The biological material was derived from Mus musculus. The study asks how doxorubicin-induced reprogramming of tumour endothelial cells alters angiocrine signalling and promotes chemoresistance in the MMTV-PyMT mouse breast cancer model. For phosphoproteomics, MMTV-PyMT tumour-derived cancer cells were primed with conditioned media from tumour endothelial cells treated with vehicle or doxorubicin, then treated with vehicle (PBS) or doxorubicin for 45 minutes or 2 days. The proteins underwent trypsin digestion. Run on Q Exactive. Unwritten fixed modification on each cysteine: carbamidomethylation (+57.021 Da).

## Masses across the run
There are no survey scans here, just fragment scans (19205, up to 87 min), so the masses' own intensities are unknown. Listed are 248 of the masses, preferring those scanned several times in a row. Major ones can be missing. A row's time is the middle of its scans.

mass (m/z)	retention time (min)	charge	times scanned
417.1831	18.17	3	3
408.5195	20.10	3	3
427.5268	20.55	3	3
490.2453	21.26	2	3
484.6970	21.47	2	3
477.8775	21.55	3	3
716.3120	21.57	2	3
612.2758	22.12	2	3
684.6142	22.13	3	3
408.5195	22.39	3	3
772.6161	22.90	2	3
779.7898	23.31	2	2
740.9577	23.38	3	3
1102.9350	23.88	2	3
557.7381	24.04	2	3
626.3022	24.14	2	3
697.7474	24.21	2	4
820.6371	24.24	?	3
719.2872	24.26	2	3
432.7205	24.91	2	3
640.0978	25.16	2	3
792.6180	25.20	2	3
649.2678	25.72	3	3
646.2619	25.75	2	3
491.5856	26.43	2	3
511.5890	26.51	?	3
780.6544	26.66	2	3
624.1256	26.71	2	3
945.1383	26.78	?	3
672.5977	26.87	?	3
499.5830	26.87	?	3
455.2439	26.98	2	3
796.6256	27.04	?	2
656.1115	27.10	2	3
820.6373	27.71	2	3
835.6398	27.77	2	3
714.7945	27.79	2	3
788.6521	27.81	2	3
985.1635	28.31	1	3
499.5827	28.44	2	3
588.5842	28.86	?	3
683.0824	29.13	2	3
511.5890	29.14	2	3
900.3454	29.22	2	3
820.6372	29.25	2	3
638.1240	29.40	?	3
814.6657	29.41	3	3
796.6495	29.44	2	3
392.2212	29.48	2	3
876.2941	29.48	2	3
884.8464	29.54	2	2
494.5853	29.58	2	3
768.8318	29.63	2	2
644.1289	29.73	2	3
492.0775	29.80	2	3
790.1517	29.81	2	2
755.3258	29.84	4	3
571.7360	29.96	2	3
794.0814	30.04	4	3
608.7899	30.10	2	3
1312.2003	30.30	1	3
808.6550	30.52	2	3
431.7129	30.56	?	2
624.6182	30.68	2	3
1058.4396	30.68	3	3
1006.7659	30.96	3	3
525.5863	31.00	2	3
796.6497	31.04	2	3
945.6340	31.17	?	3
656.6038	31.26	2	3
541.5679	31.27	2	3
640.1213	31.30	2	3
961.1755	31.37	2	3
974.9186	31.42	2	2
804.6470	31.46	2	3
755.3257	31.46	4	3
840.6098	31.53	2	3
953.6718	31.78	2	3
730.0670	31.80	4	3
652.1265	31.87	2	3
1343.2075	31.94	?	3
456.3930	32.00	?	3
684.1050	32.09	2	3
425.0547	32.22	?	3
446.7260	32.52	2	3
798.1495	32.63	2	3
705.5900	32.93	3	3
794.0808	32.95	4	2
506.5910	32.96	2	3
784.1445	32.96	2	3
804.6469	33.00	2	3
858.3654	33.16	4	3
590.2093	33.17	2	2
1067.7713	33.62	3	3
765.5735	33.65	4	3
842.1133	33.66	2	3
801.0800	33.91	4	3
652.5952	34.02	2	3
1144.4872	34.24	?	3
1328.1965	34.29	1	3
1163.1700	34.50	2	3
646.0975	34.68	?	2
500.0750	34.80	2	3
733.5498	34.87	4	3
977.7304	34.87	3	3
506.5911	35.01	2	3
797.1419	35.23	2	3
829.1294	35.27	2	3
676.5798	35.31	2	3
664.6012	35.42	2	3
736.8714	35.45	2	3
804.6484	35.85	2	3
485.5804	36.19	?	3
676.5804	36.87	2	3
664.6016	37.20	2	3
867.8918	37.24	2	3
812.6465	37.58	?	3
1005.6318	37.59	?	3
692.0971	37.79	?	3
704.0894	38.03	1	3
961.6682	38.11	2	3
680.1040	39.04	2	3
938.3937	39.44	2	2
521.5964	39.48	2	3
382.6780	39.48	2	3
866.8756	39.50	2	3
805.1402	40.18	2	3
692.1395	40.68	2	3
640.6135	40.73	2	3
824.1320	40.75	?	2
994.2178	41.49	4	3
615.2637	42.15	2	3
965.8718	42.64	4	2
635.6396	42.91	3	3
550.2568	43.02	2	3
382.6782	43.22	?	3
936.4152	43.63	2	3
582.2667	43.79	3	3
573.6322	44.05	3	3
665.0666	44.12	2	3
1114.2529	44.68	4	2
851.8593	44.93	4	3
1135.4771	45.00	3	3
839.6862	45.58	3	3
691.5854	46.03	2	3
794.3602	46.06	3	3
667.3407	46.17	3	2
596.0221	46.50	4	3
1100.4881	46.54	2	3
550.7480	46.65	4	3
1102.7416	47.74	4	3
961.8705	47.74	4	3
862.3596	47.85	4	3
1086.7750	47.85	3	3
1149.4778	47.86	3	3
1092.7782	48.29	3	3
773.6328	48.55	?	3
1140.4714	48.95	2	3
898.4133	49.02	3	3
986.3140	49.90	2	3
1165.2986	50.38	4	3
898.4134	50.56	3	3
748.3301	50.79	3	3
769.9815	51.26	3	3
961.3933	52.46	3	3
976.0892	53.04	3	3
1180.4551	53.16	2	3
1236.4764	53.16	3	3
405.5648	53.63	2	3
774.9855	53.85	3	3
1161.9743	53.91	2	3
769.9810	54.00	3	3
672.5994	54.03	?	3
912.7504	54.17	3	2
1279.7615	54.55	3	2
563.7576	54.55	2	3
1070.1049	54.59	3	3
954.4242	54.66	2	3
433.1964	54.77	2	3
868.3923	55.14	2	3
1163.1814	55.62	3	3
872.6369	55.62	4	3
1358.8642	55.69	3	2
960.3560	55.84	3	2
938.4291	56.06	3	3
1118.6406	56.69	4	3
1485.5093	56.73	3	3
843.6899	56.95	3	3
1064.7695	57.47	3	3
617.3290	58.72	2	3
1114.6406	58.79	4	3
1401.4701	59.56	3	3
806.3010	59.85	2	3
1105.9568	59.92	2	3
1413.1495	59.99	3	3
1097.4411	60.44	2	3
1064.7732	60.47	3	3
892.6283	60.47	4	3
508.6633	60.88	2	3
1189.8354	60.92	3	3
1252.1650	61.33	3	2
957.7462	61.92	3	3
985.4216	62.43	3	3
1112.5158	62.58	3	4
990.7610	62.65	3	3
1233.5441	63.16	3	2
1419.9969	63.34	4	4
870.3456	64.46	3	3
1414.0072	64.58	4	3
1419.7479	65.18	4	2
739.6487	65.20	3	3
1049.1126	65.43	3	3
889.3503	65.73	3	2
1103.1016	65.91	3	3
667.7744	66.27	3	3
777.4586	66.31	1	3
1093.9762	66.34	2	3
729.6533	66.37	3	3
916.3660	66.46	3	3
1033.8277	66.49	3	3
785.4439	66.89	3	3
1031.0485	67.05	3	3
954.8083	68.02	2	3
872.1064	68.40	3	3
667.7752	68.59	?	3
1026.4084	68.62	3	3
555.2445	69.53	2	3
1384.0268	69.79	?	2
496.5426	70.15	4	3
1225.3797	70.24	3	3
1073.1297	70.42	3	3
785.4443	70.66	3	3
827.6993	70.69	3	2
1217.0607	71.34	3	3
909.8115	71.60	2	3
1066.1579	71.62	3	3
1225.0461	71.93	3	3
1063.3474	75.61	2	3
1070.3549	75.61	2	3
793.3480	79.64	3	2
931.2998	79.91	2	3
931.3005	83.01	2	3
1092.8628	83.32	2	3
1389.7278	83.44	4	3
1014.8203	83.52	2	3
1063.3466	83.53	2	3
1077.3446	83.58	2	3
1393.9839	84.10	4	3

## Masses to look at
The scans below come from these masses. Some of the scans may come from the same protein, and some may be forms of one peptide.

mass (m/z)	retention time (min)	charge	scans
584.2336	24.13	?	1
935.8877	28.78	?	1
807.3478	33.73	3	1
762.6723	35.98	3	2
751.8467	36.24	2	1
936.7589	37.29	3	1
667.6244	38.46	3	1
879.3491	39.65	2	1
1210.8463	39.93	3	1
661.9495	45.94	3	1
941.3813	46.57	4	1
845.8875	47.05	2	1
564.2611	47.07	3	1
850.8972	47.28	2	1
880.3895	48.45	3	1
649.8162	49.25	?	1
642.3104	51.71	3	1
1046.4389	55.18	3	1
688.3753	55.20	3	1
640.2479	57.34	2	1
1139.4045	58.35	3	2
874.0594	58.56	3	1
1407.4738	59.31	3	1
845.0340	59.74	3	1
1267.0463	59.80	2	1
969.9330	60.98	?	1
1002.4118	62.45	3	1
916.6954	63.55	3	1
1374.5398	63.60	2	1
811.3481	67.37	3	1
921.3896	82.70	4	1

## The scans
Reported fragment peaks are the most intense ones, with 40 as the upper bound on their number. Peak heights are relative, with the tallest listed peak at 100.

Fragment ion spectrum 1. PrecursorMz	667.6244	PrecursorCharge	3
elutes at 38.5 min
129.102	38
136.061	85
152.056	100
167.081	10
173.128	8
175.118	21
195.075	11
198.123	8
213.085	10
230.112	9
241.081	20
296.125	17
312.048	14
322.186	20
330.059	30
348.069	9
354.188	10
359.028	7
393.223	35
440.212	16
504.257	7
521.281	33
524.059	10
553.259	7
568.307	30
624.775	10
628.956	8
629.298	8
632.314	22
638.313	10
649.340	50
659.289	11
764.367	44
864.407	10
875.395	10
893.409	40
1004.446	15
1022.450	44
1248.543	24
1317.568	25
Proposed peptide: QESLKS[+79.9663]PEEEDQQAFR - 70%; or QES[+79.9663]LKSPEEEDQQAFR - 30%
The site of the modification is ambiguous.
Labelled peaks for the first candidate: 649.340 y5, 764.367 y6, 1022.450 y8, 893.409 y7, 393.223 y3, 521.281 y4, 568.307 b5-H2O, 1317.568 y11-H3PO4, 1248.543 y10, 632.314 y5-NH3, 175.118 y1, 241.081 b2-NH3, 322.186 y2, 440.212 b4-H2O, 1004.446 y8-H2O, 659.289 y11-H3PO4²⁺, 624.775 y10²⁺, 875.395 y7-H2O, 230.112 a2, 504.257 y4-NH3

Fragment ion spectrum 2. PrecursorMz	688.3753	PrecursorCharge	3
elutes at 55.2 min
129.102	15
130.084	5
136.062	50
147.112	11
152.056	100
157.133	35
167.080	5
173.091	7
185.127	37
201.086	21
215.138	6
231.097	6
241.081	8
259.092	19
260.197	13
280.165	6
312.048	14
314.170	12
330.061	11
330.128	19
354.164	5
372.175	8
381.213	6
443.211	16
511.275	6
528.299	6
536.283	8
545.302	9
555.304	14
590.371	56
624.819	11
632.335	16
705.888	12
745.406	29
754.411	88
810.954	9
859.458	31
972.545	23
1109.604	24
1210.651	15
Proposed peptide: LAEELPSLTHLNLSGNNLK - 99%
Labelled peaks: 754.411 y14²⁺, 185.127 b2, 157.133 a2, 859.458 y8, 1109.604 y10, 972.545 y9, 201.086 int AE, 259.092 int EE, 330.128 int AEE, 443.211 b4, 632.335 y6, 129.102 y1-H2O, 1210.651 y11, 555.304 y10²⁺, 260.197 y2, 705.888 y13²⁺, 314.170 b3, 147.112 y1, 545.302 y5, 810.954 y15²⁺, 241.081 int EE-H2O, 372.175 int EEL, 536.283 int PSLTH, 173.091 int AE-CO, 231.097 int EE-CO, 215.138 int LT, 130.084 y1-NH3, 354.164 int EEL-H2O

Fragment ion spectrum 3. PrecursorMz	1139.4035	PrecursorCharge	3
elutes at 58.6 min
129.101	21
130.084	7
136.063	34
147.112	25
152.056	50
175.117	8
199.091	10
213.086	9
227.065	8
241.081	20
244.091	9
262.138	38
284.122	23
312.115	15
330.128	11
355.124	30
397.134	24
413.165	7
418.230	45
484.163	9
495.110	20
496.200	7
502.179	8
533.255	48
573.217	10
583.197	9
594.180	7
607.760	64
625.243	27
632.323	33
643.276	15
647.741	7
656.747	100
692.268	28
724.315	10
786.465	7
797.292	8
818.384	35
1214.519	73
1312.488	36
Proposed peptide: EDQEAPDS[+79.9663]DVEVDS[+79.9663]VEEAPDS[+79.9663]DGEVDGVDK - 75%
Labelled peaks: 656.747 y12²⁺, 1214.519 y12-H3PO4, 607.760 y12-H3PO4²⁺, 533.255 y5, 418.230 y4, 262.138 y2, 1312.488 y12, 818.384 y8, 632.323 y6, 355.124 b3-H2O, 692.268 y13²⁺, 147.112 y1, 284.122 int APD, 129.101 y1-H2O, 495.110 int PDS[+79.9663]D, 643.276 y13-H3PO4²⁺, 330.128 int EEA, 573.217 b5, 244.091 int DQ, 484.163 b4-H2O, 213.086 int PD, 227.065 b2-H2O, 502.179 b4, 594.180 int PDS[+79.9663]DV, 413.165 int EAPD, 130.084 y1-NH3, 647.741 y12-H2O²⁺

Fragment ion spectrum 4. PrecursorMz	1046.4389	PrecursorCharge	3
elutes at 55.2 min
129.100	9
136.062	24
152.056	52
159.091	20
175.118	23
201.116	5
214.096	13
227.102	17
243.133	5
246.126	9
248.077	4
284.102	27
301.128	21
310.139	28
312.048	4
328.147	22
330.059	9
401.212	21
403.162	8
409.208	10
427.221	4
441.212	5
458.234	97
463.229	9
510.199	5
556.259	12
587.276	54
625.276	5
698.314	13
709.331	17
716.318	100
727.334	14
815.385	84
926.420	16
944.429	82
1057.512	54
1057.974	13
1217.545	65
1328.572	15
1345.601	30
Proposed peptide: WNPETVES[+79.9663]PGGVEDSQQCLEVEEGPER - 90%
Labelled peaks: 716.318 y6, 458.234 y4, 815.385 y7, 944.429 y8, 1217.545 y10, 1057.512 y9, 587.276 y5, 1345.601 y11, 310.139 int PET-H2O, 284.102 b2-NH3, 175.118 y1, 328.147 int PET, 301.128 b2, 401.212 y3, 159.091 W immonium, 709.331 b6-H2O, 227.102 int PE, 926.420 y8-H2O, 1328.572 y11-NH3, 727.334 b6, 698.314 y6-H2O, 1057.974 y19²⁺, 556.259 int PETVE, 403.162 int CLE, 243.133 int LE, 441.212 y4-NH3, 510.199 b4-NH3

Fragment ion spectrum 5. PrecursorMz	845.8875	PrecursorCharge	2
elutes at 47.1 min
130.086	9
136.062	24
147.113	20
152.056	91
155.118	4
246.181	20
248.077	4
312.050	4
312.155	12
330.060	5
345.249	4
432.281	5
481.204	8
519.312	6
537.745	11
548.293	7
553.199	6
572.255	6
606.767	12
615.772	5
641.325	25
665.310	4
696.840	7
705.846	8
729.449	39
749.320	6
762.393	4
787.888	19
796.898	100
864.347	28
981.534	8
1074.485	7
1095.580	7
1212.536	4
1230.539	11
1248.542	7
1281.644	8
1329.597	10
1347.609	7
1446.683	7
Proposed peptide: S[+79.9663]LEGENHDPLSSVVK - 99%
Labelled peaks: 796.898 precursor-H3PO4²⁺, 729.449 y7, 864.347 b8-H3PO4, 641.325 y12²⁺, 147.113 y1, 246.181 y2, 312.155 b3-H3PO4, 537.745 b10-H3PO4²⁺, 130.086 y1-NH3, 705.846 y13²⁺, 1281.644 y12, 981.534 y9, 481.204 b9-H3PO4²⁺, 1095.580 y10, 1248.542 b12-H3PO4, 1074.485 b10-H3PO4, 1347.609 b13-H3PO4, 548.293 y10²⁺, 696.840 y13-H2O²⁺, 1446.683 b14-H3PO4, 519.312 y5, 749.320 b7-H3PO4, 432.281 y4, 762.393 y14²⁺, 345.249 y3

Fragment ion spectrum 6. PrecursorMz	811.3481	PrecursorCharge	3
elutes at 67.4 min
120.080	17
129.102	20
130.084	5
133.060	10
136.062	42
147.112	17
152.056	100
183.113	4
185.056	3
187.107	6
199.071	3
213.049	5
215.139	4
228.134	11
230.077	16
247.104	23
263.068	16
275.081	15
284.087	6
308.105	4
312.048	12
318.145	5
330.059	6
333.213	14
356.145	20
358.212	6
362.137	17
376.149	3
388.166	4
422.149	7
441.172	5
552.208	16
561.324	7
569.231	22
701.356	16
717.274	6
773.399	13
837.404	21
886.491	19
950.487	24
Proposed peptide: QQDS[+79.9663]QPEEVM[+15.9949]DVLEM[+15.9949]VESVK - 90%
Labelled peaks: 950.487 y8, 569.231 b5-H3PO4, 837.404 y7, 356.145 int PEE, 129.102 y1-H2O, 886.491 y8-CH4SO, 362.137 int VM[+15.9949]D, 147.112 y1, 333.213 y3, 773.399 y7-CH4SO, 561.324 y5, 717.274 int PEEVM[+15.9949]D, 130.084 y1-NH3, 441.172 b4-H3PO4

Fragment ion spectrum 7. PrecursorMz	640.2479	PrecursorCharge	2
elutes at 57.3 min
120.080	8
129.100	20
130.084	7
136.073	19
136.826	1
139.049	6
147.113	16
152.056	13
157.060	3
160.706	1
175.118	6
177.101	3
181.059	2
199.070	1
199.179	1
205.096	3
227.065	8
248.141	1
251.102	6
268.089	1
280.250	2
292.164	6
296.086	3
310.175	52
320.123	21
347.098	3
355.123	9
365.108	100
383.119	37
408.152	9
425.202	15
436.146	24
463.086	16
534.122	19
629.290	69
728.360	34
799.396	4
Proposed peptide: [-17.0265]-QDS[+79.9663]SAVGFDYK - 90%; or [-17.0265]-QDSS[+79.9663]AVGFDYK - 10%
The site of the modification is ambiguous.
Labelled peaks for the first candidate: 629.290 y5, 310.175 y2, 383.119 b4-H3PO4, 728.360 y6, 320.123 int GFD, 129.100 y1-H2O, 534.122 b5-H2O, 463.086 b4-H2O, 147.113 y1, 425.202 y3, 120.080 F immonium, 227.065 b2, 130.084 y1-NH3, 292.164 y2-H2O, 799.396 y7, 205.096 int GF, 296.086 b3-H3PO4, 177.101 int GF-CO, 199.070 a2

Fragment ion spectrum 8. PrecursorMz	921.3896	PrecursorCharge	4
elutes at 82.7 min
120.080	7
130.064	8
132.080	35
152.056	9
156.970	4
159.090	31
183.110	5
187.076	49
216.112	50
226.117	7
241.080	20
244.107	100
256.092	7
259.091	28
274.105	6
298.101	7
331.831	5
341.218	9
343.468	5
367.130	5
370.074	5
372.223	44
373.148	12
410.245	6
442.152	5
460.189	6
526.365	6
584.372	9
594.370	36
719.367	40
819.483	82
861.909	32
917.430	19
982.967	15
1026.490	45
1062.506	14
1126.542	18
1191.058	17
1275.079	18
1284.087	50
Proposed peptide: GWEESGEGWGEEEASLETS[+79.9663]DHEGSHAPQPRPPK - 45%; or GWEESGEGWGEEEASLET[+79.9663]SDHEGSHAPQPRPPK - 35%; or GWEESGEGWGEEEASLETSDHEGS[+79.9663]HAPQPRPPK - 5%
The site of the modification is ambiguous.
Labelled peaks for the first candidate: 244.107 b2, 819.483 y7, 216.112 a2, 1284.087 y24-H3PO4²⁺, 1026.490 y19-H3PO4²⁺, 719.367 y13²⁺, 594.370 y5, 861.909 y16-H3PO4²⁺, 159.090 W immonium, 259.091 int EE, 241.080 int EE-H2O, 1126.542 y21-H3PO4²⁺, 1191.058 y22-H3PO4²⁺, 982.967 y18-H3PO4²⁺, 373.148 b3, 341.218 y3, 226.117 int PQ, 410.245 y7²⁺

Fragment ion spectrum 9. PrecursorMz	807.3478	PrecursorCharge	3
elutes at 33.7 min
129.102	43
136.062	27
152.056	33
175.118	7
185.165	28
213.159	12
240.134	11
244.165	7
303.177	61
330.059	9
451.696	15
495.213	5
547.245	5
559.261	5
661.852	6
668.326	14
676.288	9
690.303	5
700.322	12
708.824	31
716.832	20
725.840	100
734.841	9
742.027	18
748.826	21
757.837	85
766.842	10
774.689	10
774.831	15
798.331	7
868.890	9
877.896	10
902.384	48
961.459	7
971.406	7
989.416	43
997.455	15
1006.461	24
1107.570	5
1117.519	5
Proposed peptide: LVEKES[+79.9663]QES[+79.9663]LKSPEEEDQR - 90%
Labelled peaks: 303.177 y2, 902.384 y7, 989.416 y8, 185.165 a2, 451.696 y7²⁺, 213.159 b2, 774.689 precursor-H3PO4³⁺, 676.288 y5, 175.118 y1, 971.406 y8-H2O, 547.245 y4, 495.213 y8²⁺, 1117.519 y9, 690.303 y11-H2O²⁺, 559.261 y9²⁺

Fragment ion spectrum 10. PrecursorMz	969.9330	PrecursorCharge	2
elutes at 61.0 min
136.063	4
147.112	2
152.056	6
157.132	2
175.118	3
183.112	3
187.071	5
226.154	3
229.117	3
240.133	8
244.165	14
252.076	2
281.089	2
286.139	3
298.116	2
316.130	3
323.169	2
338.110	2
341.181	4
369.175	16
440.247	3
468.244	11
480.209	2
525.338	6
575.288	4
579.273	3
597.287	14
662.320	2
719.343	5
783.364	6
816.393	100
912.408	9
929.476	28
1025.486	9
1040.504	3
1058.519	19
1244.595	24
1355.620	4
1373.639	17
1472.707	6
Proposed peptide: S[+79.9663]LGEVEWELPGSGSQQR - 99%
Labelled peaks: 816.393 y8, 929.476 y9, 1244.595 y11, 1058.519 y10, 1373.639 y12, 369.175 b4-H3PO4, 597.287 b6-H3PO4, 468.244 b5-H3PO4, 912.408 b8-H3PO4, 1025.486 b9-H3PO4, 240.133 b3-H3PO4, 783.364 b7-H3PO4, 1472.707 y13, 187.071 int GE, 719.343 y7, 575.288 y5, 1355.620 y12-H2O, 175.118 y1, 1040.504 y10-H2O, 286.139 int GEV, 229.117 int EV, 183.112 b2-H3PO4, 316.130 int EW, 281.089 b2, 662.320 y6, 298.116 int EW-H2O, 338.110 b3

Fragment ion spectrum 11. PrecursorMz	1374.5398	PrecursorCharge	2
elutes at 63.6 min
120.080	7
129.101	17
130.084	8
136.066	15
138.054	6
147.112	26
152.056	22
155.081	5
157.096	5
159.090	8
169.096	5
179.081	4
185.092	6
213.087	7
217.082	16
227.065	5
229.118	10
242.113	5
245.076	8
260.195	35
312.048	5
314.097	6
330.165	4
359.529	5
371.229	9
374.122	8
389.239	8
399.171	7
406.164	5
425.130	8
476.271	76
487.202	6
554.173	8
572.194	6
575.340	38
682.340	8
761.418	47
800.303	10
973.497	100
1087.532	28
Proposed peptide: LDEEDT[+79.9663]DFEEDNENPDWVSELK - 99%
Labelled peaks: 973.497 y8, 476.271 y4, 761.418 y6, 575.340 y5, 260.195 y2, 1087.532 y9, 147.112 y1, 129.101 y1-H2O, 217.082 int SE, 229.118 b2, 371.229 y3-H2O, 389.239 y3, 159.090 W immonium, 130.084 y1-NH3, 245.076 int DE, 213.087 int PD, 120.080 F immonium, 185.092 int PD-CO, 487.202 b4, 227.065 int DE-H2O, 330.165 a3

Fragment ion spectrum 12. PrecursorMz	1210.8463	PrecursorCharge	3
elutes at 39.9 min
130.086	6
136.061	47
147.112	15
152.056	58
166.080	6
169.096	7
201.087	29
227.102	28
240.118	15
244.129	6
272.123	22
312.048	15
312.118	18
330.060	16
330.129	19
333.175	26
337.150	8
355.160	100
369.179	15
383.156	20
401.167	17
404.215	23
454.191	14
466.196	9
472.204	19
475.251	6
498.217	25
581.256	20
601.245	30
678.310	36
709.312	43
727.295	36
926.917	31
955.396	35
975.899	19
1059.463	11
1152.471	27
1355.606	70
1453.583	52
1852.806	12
Proposed peptide: no confident match

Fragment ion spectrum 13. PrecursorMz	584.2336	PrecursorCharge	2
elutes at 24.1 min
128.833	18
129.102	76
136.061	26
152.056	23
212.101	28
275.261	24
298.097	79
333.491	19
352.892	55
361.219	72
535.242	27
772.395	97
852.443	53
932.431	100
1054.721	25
Proposed peptide: HCS[+79.9663]QVDSVR - 90%
Labelled peaks: 932.431 y8-H3PO4, 772.395 y7-H3PO4, 298.097 b2, 361.219 y3, 535.242 precursor-H3PO4²⁺

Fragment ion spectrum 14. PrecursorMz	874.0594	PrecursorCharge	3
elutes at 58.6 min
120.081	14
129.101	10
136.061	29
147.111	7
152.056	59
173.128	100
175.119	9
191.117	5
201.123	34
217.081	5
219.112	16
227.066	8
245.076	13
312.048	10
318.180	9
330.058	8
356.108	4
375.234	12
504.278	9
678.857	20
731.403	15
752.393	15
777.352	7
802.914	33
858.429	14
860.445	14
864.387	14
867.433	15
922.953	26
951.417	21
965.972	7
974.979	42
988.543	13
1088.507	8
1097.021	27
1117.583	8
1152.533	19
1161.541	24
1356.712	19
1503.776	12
Proposed peptide: SLEDESQETFGS[+79.9663]LEKENLESLR - 99%
Labelled peaks: 173.128 a2, 974.979 y17-H3PO4²⁺, 201.123 b2, 802.914 y14-H3PO4²⁺, 1097.021 y19-H3PO4²⁺, 1161.541 y20-H3PO4²⁺, 678.857 y12-H3PO4²⁺, 1356.712 y12-H3PO4, 731.403 y6, 752.393 y13-H3PO4²⁺, 867.433 y15-H3PO4²⁺, 860.445 y7, 120.081 F immonium, 988.543 y8, 245.076 int ED, 1503.776 y13-H3PO4, 375.234 y3, 175.119 y1, 504.278 y4, 227.066 int ED-H2O, 1117.583 y9, 217.081 int ES

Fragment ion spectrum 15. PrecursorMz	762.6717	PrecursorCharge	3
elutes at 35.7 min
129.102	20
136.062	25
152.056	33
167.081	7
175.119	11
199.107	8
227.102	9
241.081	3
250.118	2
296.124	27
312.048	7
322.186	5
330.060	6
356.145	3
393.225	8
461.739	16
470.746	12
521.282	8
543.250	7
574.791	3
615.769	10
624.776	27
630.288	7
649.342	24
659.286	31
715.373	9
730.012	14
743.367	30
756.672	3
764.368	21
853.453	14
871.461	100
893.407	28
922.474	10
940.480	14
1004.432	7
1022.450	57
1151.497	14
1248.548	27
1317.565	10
Proposed peptide: ERQESLKS[+79.9663]PEEEDQQAFR - 99%
Labelled peaks: 871.461 b7, 1022.450 y8, 659.286 y11-H3PO4²⁺, 743.367 b6, 893.407 y7, 624.776 y10²⁺, 1248.548 y10, 649.342 y5, 764.368 y6, 940.480 b8-H3PO4, 730.012 precursor-H3PO4³⁺, 1151.497 y9, 853.453 b7-H2O, 470.746 b8-H3PO4²⁺, 175.119 y1, 1317.565 y11-H3PO4, 615.769 y10-H2O²⁺, 715.373 a6, 227.102 int PE, 393.225 y3, 199.107 int PE-CO, 521.282 y4, 630.288 b5, 543.250 b4, 1004.432 y8-H2O, 322.186 y2, 756.672 precursor-H2O³⁺, 356.145 int PEE

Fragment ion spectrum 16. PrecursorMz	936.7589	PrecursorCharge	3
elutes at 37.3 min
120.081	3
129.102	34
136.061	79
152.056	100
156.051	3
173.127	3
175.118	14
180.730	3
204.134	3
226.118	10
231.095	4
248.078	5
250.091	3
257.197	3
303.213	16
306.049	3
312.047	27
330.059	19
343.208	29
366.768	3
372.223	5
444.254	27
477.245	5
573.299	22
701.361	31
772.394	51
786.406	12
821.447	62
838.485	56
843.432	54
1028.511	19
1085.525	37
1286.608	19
Proposed peptide: DKKPS[+79.9663]LEGVEETESNGGQAAQETPAR - 75%; or DKKPSLEGVEET[+79.9663]ESNGGQAAQETPAR - 15%
The site of the modification is ambiguous.
Labelled peaks for the first candidate: 843.432 y8, 772.394 y7, 1085.525 y11, 701.361 y6, 343.208 y3, 444.254 y4, 573.299 y5, 1028.511 y10, 1286.608 y13, 175.118 y1, 226.118 b2-H2O, 372.223 b3, 477.245 y9-H2O²⁺, 231.095 int ET, 257.197 int KK

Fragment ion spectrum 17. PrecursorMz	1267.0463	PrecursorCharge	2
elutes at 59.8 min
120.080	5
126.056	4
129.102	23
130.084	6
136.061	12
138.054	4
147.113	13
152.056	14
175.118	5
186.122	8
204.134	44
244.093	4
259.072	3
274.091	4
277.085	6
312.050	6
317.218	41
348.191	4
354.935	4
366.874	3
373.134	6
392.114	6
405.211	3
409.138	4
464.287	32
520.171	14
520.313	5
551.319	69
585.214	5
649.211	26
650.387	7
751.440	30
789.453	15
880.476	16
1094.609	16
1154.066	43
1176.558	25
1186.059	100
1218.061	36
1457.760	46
Proposed peptide: M[+15.9949]EDQELM[+15.9949]S[+79.9663]PEHTLETVSFLGK - 99%
Labelled peaks: 551.319 y5, 1457.760 y13, 204.134 y2, 317.218 y3, 1218.061 precursor-H3PO4²⁺, 464.287 y4, 751.440 y7, 649.211 b5, 129.102 y1-H2O, 880.476 y8, 1094.609 y10, 520.171 b4, 147.113 y1, 186.122 y2-H2O, 650.387 y6, 392.114 b3, 373.134 int EDQ, 130.084 y1-NH3, 277.085 b2, 120.080 F immonium, 585.214 b5-CH4SO, 244.093 int DQ, 348.191 int SFL, 405.211 int SFLG, 259.072 b2-H2O

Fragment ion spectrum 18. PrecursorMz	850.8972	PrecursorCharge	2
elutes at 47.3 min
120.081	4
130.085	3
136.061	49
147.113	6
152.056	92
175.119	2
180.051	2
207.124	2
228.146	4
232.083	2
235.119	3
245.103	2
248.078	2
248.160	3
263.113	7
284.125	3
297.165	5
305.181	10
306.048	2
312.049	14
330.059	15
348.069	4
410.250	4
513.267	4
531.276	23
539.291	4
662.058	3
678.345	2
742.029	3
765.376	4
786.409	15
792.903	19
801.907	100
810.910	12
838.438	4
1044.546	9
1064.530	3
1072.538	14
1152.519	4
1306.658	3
Proposed peptide: RAS[+79.9663]LEIGESFPEGTK - 99%
Labelled peaks: 801.907 precursor-H3PO4²⁺, 531.276 y5, 1072.538 b10-H3PO4, 305.181 y3, 147.113 y1, 297.165 b3-H3PO4, 228.146 b2, 838.438 b8-H3PO4, 765.376 y7, 120.081 F immonium, 410.250 b4-H3PO4, 539.291 b5-H3PO4, 513.267 y5-H2O, 1306.658 y12, 248.160 y2, 1064.530 y10, 284.125 int PEG, 130.085 y1-NH3, 678.345 y6

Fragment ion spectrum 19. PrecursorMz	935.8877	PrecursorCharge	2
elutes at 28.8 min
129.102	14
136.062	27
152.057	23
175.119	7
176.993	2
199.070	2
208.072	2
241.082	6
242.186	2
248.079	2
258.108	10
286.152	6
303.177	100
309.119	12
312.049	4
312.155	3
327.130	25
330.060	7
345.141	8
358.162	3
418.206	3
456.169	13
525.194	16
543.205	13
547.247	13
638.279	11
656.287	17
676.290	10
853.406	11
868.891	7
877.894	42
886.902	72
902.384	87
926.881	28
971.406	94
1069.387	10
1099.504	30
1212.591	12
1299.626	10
Compared with scan 9, this peptide measures about 549.26 Da lighter. Shared peaks include that scan's y1, y2, y4, y5 and y7.
Proposed peptide: ESQESLKS[+79.9663]PEEEDQR - 99%
Labelled peaks: 303.177 y2, 971.406 y8-H3PO4, 902.384 y7, 886.902 precursor-H3PO4²⁺, 1099.504 y9-H3PO4, 926.881 precursor-H2O²⁺, 327.130 b3-H2O, 656.287 b6-H2O, 543.205 b5-H2O, 547.247 y4, 456.169 b4-H2O, 1212.591 y10-H3PO4, 676.290 y5, 1299.626 y11-H3PO4, 1069.387 y8, 258.108 int QE, 345.141 b3, 175.119 y1, 286.152 y2-NH3, 418.206 y3, 199.070 b2-H2O, 242.186 int LK

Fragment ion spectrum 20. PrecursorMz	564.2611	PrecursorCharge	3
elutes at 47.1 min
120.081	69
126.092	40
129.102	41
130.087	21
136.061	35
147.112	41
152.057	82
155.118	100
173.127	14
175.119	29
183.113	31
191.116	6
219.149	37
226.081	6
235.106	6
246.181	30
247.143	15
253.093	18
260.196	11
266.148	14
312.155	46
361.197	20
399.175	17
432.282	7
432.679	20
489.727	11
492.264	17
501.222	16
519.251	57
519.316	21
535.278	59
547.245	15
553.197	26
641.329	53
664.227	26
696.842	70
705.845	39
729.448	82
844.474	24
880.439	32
Same neutral mass as scan 5, at another charge and at about the same time. The peaks in common include scan 5's y1, y2, y4, y5, y7, y12²⁺ and y13²⁺.
Proposed peptide: S[+79.9663]LEGENHDPLSSVVK - 99%
Labelled peaks: 729.448 y7, 696.842 y13-H2O²⁺, 641.329 y12²⁺, 312.155 b3-H3PO4, 147.112 y1, 129.102 y1-H2O, 705.845 y13²⁺, 183.113 b2-H3PO4, 246.181 y2, 844.474 y8, 130.087 y1-NH3, 519.316 y5, 432.679 b8-H3PO4²⁺, 253.093 a2, 173.127 y3²⁺, 432.282 y4

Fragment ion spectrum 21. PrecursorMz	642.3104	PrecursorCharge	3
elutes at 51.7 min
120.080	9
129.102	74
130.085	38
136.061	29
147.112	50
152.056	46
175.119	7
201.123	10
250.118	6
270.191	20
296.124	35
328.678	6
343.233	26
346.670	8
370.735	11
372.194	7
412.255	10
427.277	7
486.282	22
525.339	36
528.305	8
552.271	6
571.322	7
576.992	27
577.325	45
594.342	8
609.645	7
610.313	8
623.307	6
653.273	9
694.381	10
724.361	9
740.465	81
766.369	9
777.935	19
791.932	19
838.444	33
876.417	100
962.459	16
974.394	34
Proposed peptide: RIS[+79.9663]FSTSDISKLS[+79.9663]PVK - 85%; or RISFS[+79.9663]TSDISKLS[+79.9663]PVK - 10%
The site of the modification is ambiguous.
Labelled peaks for the first candidate: 876.417 b8-H3PO4, 740.465 y7-H3PO4, 129.102 y1-H2O, 147.112 y1, 130.085 y1-NH3, 525.339 y5-H3PO4, 974.394 b8, 838.444 y7, 343.233 y3, 486.282 b4-H3PO4, 270.191 b2, 370.735 y7-H3PO4²⁺, 412.255 y4-H3PO4, 201.123 int IS, 653.273 b5-H2O, 120.080 F immonium, 528.305 y10-H3PO4²⁺, 609.645 precursor-H3PO4³⁺, 427.277 y8-H3PO4²⁺

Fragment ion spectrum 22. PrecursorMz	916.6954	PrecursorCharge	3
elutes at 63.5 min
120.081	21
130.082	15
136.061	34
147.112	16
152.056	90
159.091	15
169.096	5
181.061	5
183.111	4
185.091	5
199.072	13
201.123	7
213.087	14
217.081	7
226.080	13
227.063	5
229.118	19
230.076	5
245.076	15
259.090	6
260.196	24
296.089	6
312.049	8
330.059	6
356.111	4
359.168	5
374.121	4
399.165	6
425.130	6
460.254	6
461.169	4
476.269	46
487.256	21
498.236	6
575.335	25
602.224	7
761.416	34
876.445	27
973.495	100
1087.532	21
Same neutral mass as scan 11, in a different charge state and at about the same time. Recurring here: that scan's b2, y1, y2, y4, y5, y6, y8 and y9.
Proposed peptide: LDEEDT[+79.9663]DFEEDNENPDWVSELK - 90%
Labelled peaks: 973.495 y8, 476.269 y4, 761.416 y6, 876.445 y7, 575.335 y5, 260.196 y2, 120.081 F immonium, 1087.532 y9, 487.256 y8²⁺, 229.118 b2, 147.112 y1, 245.076 int DE, 159.091 W immonium, 213.087 int PD, 199.072 int SE-H2O, 602.224 b5, 217.081 int SE, 201.123 a2, 498.236 int PDWV, 399.165 int PDW, 259.090 int EE, 185.091 int PD-CO, 230.076 int DN, 227.063 int DE-H2O, 374.121 int DEE

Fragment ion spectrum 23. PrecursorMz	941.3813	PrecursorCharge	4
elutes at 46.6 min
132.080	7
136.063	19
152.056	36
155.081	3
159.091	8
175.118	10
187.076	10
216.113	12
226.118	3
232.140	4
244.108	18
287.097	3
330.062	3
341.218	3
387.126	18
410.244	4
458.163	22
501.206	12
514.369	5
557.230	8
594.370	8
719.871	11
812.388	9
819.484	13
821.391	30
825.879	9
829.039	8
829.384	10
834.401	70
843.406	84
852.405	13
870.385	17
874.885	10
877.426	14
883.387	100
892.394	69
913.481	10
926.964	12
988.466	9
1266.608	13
Proposed peptide: GWEES[+79.9663]GEGWGEEEASLETSDHEGS[+79.9663]HAPQPRPPK - 15%; or GWEESGEGWGEEEAS[+79.9663]LETSDHEGS[+79.9663]HAPQPRPPK - 10%; or GWEES[+79.9663]GEGWGEEEASLETS[+79.9663]DHEGSHAPQPRPPK - 10%; or GWEESGEGWGEEEASLETS[+79.9663]DHEGS[+79.9663]HAPQPRPPK - 5%
The site of the modification is ambiguous.
Labelled peaks for the first candidate: 244.108 b2, 819.484 y7, 216.113 a2, 594.370 y5, 159.091 W immonium, 410.244 y7²⁺, 341.218 y3

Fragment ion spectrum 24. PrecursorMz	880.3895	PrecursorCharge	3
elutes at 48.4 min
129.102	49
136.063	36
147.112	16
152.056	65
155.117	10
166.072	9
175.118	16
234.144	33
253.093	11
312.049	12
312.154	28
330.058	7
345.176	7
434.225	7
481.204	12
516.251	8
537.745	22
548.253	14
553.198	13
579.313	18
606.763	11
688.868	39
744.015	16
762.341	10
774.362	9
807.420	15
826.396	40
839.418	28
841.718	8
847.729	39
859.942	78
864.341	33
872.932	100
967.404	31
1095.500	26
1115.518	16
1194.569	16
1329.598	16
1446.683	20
Compared with scan 20, the neutral mass is about 948.39 Da heavier. Shared peaks include scan 20's y1. Shifted by that mass, divided by the ion's charge: that scan's y2 to 1194.569 (y10 here), y12²⁺ to 1115.518 (y20²⁺ here).
Proposed peptide: S[+79.9663]LEGENHDPLSSVVKEEQM[+15.9949]AESK - 90%
Labelled peaks: 129.102 y1-H2O, 847.729 precursor-H3PO4³⁺, 234.144 y2, 864.341 b8-H3PO4, 967.404 y8, 839.418 y15²⁺, 312.154 b3-H3PO4, 1095.500 y9, 537.745 b10-H3PO4²⁺, 1446.683 b14-H3PO4, 744.015 y20³⁺, 1194.569 y10, 1115.518 y20²⁺, 147.112 y1, 807.420 y15-CH4SO²⁺, 548.253 y9²⁺, 481.204 b9-H3PO4²⁺, 253.093 a2, 774.362 y7-CH4SO, 516.251 y9-CH4SO²⁺, 434.225 y4, 345.176 y3-H2O

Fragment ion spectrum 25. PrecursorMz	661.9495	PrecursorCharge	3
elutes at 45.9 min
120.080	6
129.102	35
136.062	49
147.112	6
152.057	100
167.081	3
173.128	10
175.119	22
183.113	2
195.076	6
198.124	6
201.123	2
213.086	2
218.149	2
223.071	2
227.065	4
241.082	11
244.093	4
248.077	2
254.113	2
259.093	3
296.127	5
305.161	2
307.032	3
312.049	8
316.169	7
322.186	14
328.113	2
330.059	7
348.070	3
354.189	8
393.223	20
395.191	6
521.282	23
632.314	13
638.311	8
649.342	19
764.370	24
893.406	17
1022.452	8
Relative to scan 15, this peptide measures about 302.17 Da lighter. Recurring here: that scan's y1, y2, y3, y4, y5, y6, y7 and y8. Shifted by that mass: scan 15's b4 to 241.082 (b2 here), b5 to 328.113 (b3 here).
Proposed peptide: [-17.0265]-QESLKS[+79.9663]PEEEDQQAFR - 98%
Labelled peaks: 764.370 y6, 521.282 y4, 175.119 y1, 393.223 y3, 649.342 y5, 893.406 y7, 322.186 y2, 632.314 y5-NH3, 241.082 b2, 173.128 int SL-CO, 1022.452 y8, 638.311 b6-H3PO4, 120.080 F immonium, 244.093 int DQ, 259.093 int EE, 201.123 int SL, 183.113 int SL-H2O, 213.086 a2, 328.113 b3, 305.161 y2-NH3, 223.071 b2-H2O

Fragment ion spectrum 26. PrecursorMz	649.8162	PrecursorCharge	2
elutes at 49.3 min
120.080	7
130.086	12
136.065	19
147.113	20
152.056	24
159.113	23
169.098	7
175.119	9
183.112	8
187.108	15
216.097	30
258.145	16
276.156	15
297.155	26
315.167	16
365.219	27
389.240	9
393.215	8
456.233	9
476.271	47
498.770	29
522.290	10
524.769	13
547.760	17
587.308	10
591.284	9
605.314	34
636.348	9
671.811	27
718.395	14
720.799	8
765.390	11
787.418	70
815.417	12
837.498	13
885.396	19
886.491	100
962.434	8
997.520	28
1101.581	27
Proposed peptide: VSQVS[+79.9663]LESLEK - 99%
Labelled peaks: 886.491 y8-H3PO4, 787.418 y7-H3PO4, 476.271 y4, 605.314 y5, 216.097 int SQ, 1101.581 y10-H3PO4, 297.155 b3-H2O, 159.113 a2, 147.113 y1, 885.396 y7, 547.760 y9-H2O²⁺, 315.167 b3, 258.145 y2-H2O, 187.108 b2, 276.156 y2, 718.395 y6, 130.086 y1-NH3, 587.308 y5-H2O, 389.240 y3, 169.098 b2-H2O

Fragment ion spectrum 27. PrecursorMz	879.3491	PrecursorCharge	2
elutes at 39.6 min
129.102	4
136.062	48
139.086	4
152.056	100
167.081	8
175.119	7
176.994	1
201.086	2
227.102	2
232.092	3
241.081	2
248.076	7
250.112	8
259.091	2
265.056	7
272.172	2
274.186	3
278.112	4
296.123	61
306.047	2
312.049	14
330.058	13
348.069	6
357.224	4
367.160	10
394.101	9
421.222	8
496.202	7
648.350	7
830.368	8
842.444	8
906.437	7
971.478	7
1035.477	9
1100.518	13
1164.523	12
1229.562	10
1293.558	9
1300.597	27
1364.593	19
Proposed peptide: S[+79.9663]PEAEEEEEQVM[+15.9949]VR - 99%
Labelled peaks: 296.123 b3-H3PO4, 1300.597 y11-CH4SO, 1364.593 y11, 1100.518 y9-CH4SO, 1164.523 y9, 1229.562 y10-CH4SO, 367.160 b4-H3PO4, 394.101 b3, 1293.558 y10, 1035.477 y8, 421.222 y3, 830.368 precursor-H3PO4²⁺, 167.081 b2-H3PO4, 971.478 y8-CH4SO, 175.119 y1, 496.202 b5-H3PO4, 906.437 y7, 265.056 b2, 648.350 y5, 357.224 y3-CH4SO, 274.186 y2

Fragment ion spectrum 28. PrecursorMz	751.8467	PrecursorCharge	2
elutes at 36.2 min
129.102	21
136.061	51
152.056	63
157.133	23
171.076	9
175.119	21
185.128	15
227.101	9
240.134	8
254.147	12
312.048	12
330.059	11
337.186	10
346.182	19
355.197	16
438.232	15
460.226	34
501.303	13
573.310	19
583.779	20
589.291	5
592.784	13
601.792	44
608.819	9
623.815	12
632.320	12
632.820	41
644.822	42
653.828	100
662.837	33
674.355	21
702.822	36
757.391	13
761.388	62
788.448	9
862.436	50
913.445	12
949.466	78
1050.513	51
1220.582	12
Proposed peptide: ALS[+79.9663]TTSTSTINGNR - 90%; or ALST[+79.9663]TSTSTINGNR - 5%
The site of the modification is ambiguous.
Labelled peaks for the first candidate: 949.466 y9, 761.388 y7, 1050.513 y10, 862.436 y8, 460.226 y4, 157.133 a2, 175.119 y1, 674.355 y6, 573.310 y5, 346.182 y3, 355.197 b4-H3PO4, 185.128 b2, 254.147 b3-H3PO4, 1220.582 y12-H3PO4

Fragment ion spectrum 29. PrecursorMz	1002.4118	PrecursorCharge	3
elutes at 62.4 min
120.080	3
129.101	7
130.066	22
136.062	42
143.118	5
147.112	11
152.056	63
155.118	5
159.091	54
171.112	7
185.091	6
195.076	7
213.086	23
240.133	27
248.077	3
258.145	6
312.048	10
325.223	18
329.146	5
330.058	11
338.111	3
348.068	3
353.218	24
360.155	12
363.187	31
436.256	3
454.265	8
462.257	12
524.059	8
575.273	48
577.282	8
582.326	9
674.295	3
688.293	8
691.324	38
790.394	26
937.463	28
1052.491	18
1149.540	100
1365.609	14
Proposed peptide: AVS[+79.9663]ITQDDGGADDWETDPDFVNDVSEK - 98%
Labelled peaks: 1149.540 y10, 159.091 W immonium, 575.273 y10²⁺, 691.324 y6, 363.187 y3, 937.463 y8, 240.133 b3-H3PO4, 790.394 y7, 353.218 b4-H3PO4, 213.086 int DP, 130.066 y2-NH3²⁺, 1052.491 y9, 1365.609 y12, 360.155 int PDF, 462.257 y4, 147.112 y1, 582.326 b6-H3PO4, 577.282 y5, 454.265 b5-H3PO4, 688.293 int PDFVND, 129.101 y1-H2O, 171.112 b2, 185.091 int DP-CO, 258.145 y2-H2O, 329.146 int VND, 143.118 a2, 120.080 F immonium, 338.111 b3, 674.295 y6-NH3

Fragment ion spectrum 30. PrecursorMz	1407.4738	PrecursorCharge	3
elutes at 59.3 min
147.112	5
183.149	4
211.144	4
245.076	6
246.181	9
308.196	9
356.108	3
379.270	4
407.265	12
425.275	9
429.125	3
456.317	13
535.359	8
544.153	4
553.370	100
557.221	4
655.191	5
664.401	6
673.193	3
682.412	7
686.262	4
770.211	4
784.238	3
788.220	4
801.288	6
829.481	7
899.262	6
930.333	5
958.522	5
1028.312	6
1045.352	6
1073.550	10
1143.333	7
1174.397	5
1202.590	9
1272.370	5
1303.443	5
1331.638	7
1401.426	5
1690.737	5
Proposed peptide: KEDS[+79.9663]DEDEDEEDEDDS[+79.9663]DEDEDDEEEDEFEPPIVK - 99%
Labelled peaks: 553.370 y5, 456.317 y4, 407.265 int PPIV, 1073.550 y9, 308.196 int PPI, 246.181 y2, 1202.590 y10, 829.481 y7, 682.412 y6, 1331.638 y11, 1143.333 b9, 899.262 b7, 245.076 int ED, 664.401 y6-H2O, 801.288 b7-H3PO4, 1045.352 b9-H3PO4, 1028.312 b8, 1401.426 b11, 147.112 y1, 958.522 y8, 1303.443 b11-H3PO4, 655.191 b5, 930.333 b8-H3PO4, 1174.397 b10-H3PO4, 1690.737 y14, 1272.370 b10, 183.149 int PI-CO, 211.144 int PI, 686.262 b6-H3PO4, 557.221 b5-H3PO4, 784.238 b6

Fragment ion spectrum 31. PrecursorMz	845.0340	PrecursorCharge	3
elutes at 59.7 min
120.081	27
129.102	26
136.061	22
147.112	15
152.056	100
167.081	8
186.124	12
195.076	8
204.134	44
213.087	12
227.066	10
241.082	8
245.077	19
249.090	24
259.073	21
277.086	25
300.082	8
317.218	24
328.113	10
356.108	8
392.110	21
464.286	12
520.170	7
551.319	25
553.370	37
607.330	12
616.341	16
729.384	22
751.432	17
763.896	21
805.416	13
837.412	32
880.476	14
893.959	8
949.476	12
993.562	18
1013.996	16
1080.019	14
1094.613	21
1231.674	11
The same neutral mass as scan 17, at another charge and at about the same time. Recurring here: that scan's y1, y2, y3, y4, y5, y7, y8 and y10.
Proposed peptide: M[+15.9949]EDQELM[+15.9949]S[+79.9663]PEHTLETVSFLGK - 99%
Labelled peaks: 204.134 y2, 837.412 y15-H3PO4²⁺, 120.081 F immonium, 129.102 y1-H2O, 551.319 y5, 277.086 b2, 317.218 y3, 249.090 a2, 729.384 y13²⁺, 259.073 b2-H2O, 1094.613 y10, 763.896 y14-H3PO4²⁺, 392.110 b3, 245.077 int ED, 993.562 y9, 751.432 y7, 616.341 y11²⁺, 147.112 y1, 1080.019 y19-H3PO4²⁺, 880.476 y8, 213.087 b2-CH4SO, 186.124 y2-H2O, 607.330 y11-H2O²⁺, 464.286 y4, 1231.674 y11, 328.113 b3-CH4SO, 227.066 int ED-H2O, 893.959 y16-H3PO4²⁺, 520.170 b4

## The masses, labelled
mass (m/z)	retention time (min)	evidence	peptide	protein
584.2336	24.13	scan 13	HCS[+79.9663]QVDSVR	Cttn
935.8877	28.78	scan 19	ESQESLKS[+79.9663]PEEEDQR	Nes
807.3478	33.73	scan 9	LVEKES[+79.9663]QES[+79.9663]LKSPEEEDQR	Nes
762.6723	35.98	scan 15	ERQESLKS[+79.9663]PEEEDQQAFR	Nes
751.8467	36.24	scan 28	ALS[+79.9663]TTSTSTINGNR (site uncertain)	Ccm2
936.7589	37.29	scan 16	DKKPS[+79.9663]LEGVEETESNGGQAAQETPAR (site uncertain)	Myo9b
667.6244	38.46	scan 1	QESLKS[+79.9663]PEEEDQQAFR (site uncertain)	Nes
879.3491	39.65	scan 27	S[+79.9663]PEAEEEEEQVM[+15.9949]VR	Nes
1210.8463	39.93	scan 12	unknown	-
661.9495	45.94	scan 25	[-17.0265]-QESLKS[+79.9663]PEEEDQQAFR	Nes
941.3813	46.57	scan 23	GWEES[+79.9663]GEGWGEEEASLETSDHEGS[+79.9663]HAPQPRPPK (only a guess)	Nes, if the peptide is right
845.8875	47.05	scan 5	S[+79.9663]LEGENHDPLSSVVK	Nes
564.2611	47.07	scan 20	S[+79.9663]LEGENHDPLSSVVK	Nes
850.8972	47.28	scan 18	RAS[+79.9663]LEIGESFPEGTK	Myo9b
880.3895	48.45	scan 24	S[+79.9663]LEGENHDPLSSVVKEEQM[+15.9949]AESK	Nes
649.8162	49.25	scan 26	VSQVS[+79.9663]LESLEK	Nes
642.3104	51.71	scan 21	RIS[+79.9663]FSTSDISKLS[+79.9663]PVK (site uncertain)	Myo9b
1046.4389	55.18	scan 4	WNPETVES[+79.9663]PGGVEDSQQCLEVEEGPER	Nes
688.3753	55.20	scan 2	LAEELPSLTHLNLSGNNLK	Anp32b
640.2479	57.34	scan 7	[-17.0265]-QDS[+79.9663]SAVGFDYK (site uncertain)	Cttn
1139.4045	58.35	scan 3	EDQEAPDS[+79.9663]DVEVDS[+79.9663]VEEAPDS[+79.9663]DGEVDGVDK (uncertain)	Anp32b, if the peptide is right
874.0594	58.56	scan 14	SLEDESQETFGS[+79.9663]LEKENLESLR	Nes
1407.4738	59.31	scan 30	KEDS[+79.9663]DEDEDEEDEDDS[+79.9663]DEDEDDEEEDEFEPPIVK	Ncl
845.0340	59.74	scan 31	M[+15.9949]EDQELM[+15.9949]S[+79.9663]PEHTLETVSFLGK	Nes
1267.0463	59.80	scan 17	M[+15.9949]EDQELM[+15.9949]S[+79.9663]PEHTLETVSFLGK	Nes
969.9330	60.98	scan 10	S[+79.9663]LGEVEWELPGSGSQQR	Nes
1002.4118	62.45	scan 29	AVS[+79.9663]ITQDDGGADDWETDPDFVNDVSEK	Cttn
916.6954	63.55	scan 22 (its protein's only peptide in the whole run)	LDEEDT[+79.9663]DFEEDNENPDWVSELK	Nek3 (rests on one peptide)
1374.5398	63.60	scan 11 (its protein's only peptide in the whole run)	LDEEDT[+79.9663]DFEEDNENPDWVSELK	Nek3 (rests on one peptide)
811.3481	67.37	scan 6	QQDS[+79.9663]QPEEVM[+15.9949]DVLEM[+15.9949]VESVK	Pnn
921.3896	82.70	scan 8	GWEESGEGWGEEEASLETS[+79.9663]DHEGSHAPQPRPPK (site uncertain)	Nes

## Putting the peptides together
- Scans 1, 4, 5, 8, 9, 10, 14, 15, 17, 19, 20, 24, 25, 26, 27 and 31: 13 peptides of Nestin (Nes, Q6P5H2). These scans cover residues 616-636, 724-741, 808-826, 879-889, 963-999, 1010-1031, 1181-1207, 1216-1232 and 1426-1458 of its 1864 residues. Scan 23 may belong here too.
- Scans 7, 13 and 29: 3 peptides of Src substrate cortactin (Cttn, Q60598). These scans cover residues 9-35, 111-119 and 280-290 of its 546 residues.
- Scans 16, 18 and 21: 3 peptides of Unconventional myosin-IXb (Myo9b, Q9QY06). These scans cover residues 1173-1187, 1323-1338 and 1392-1417 of its 2114 residues.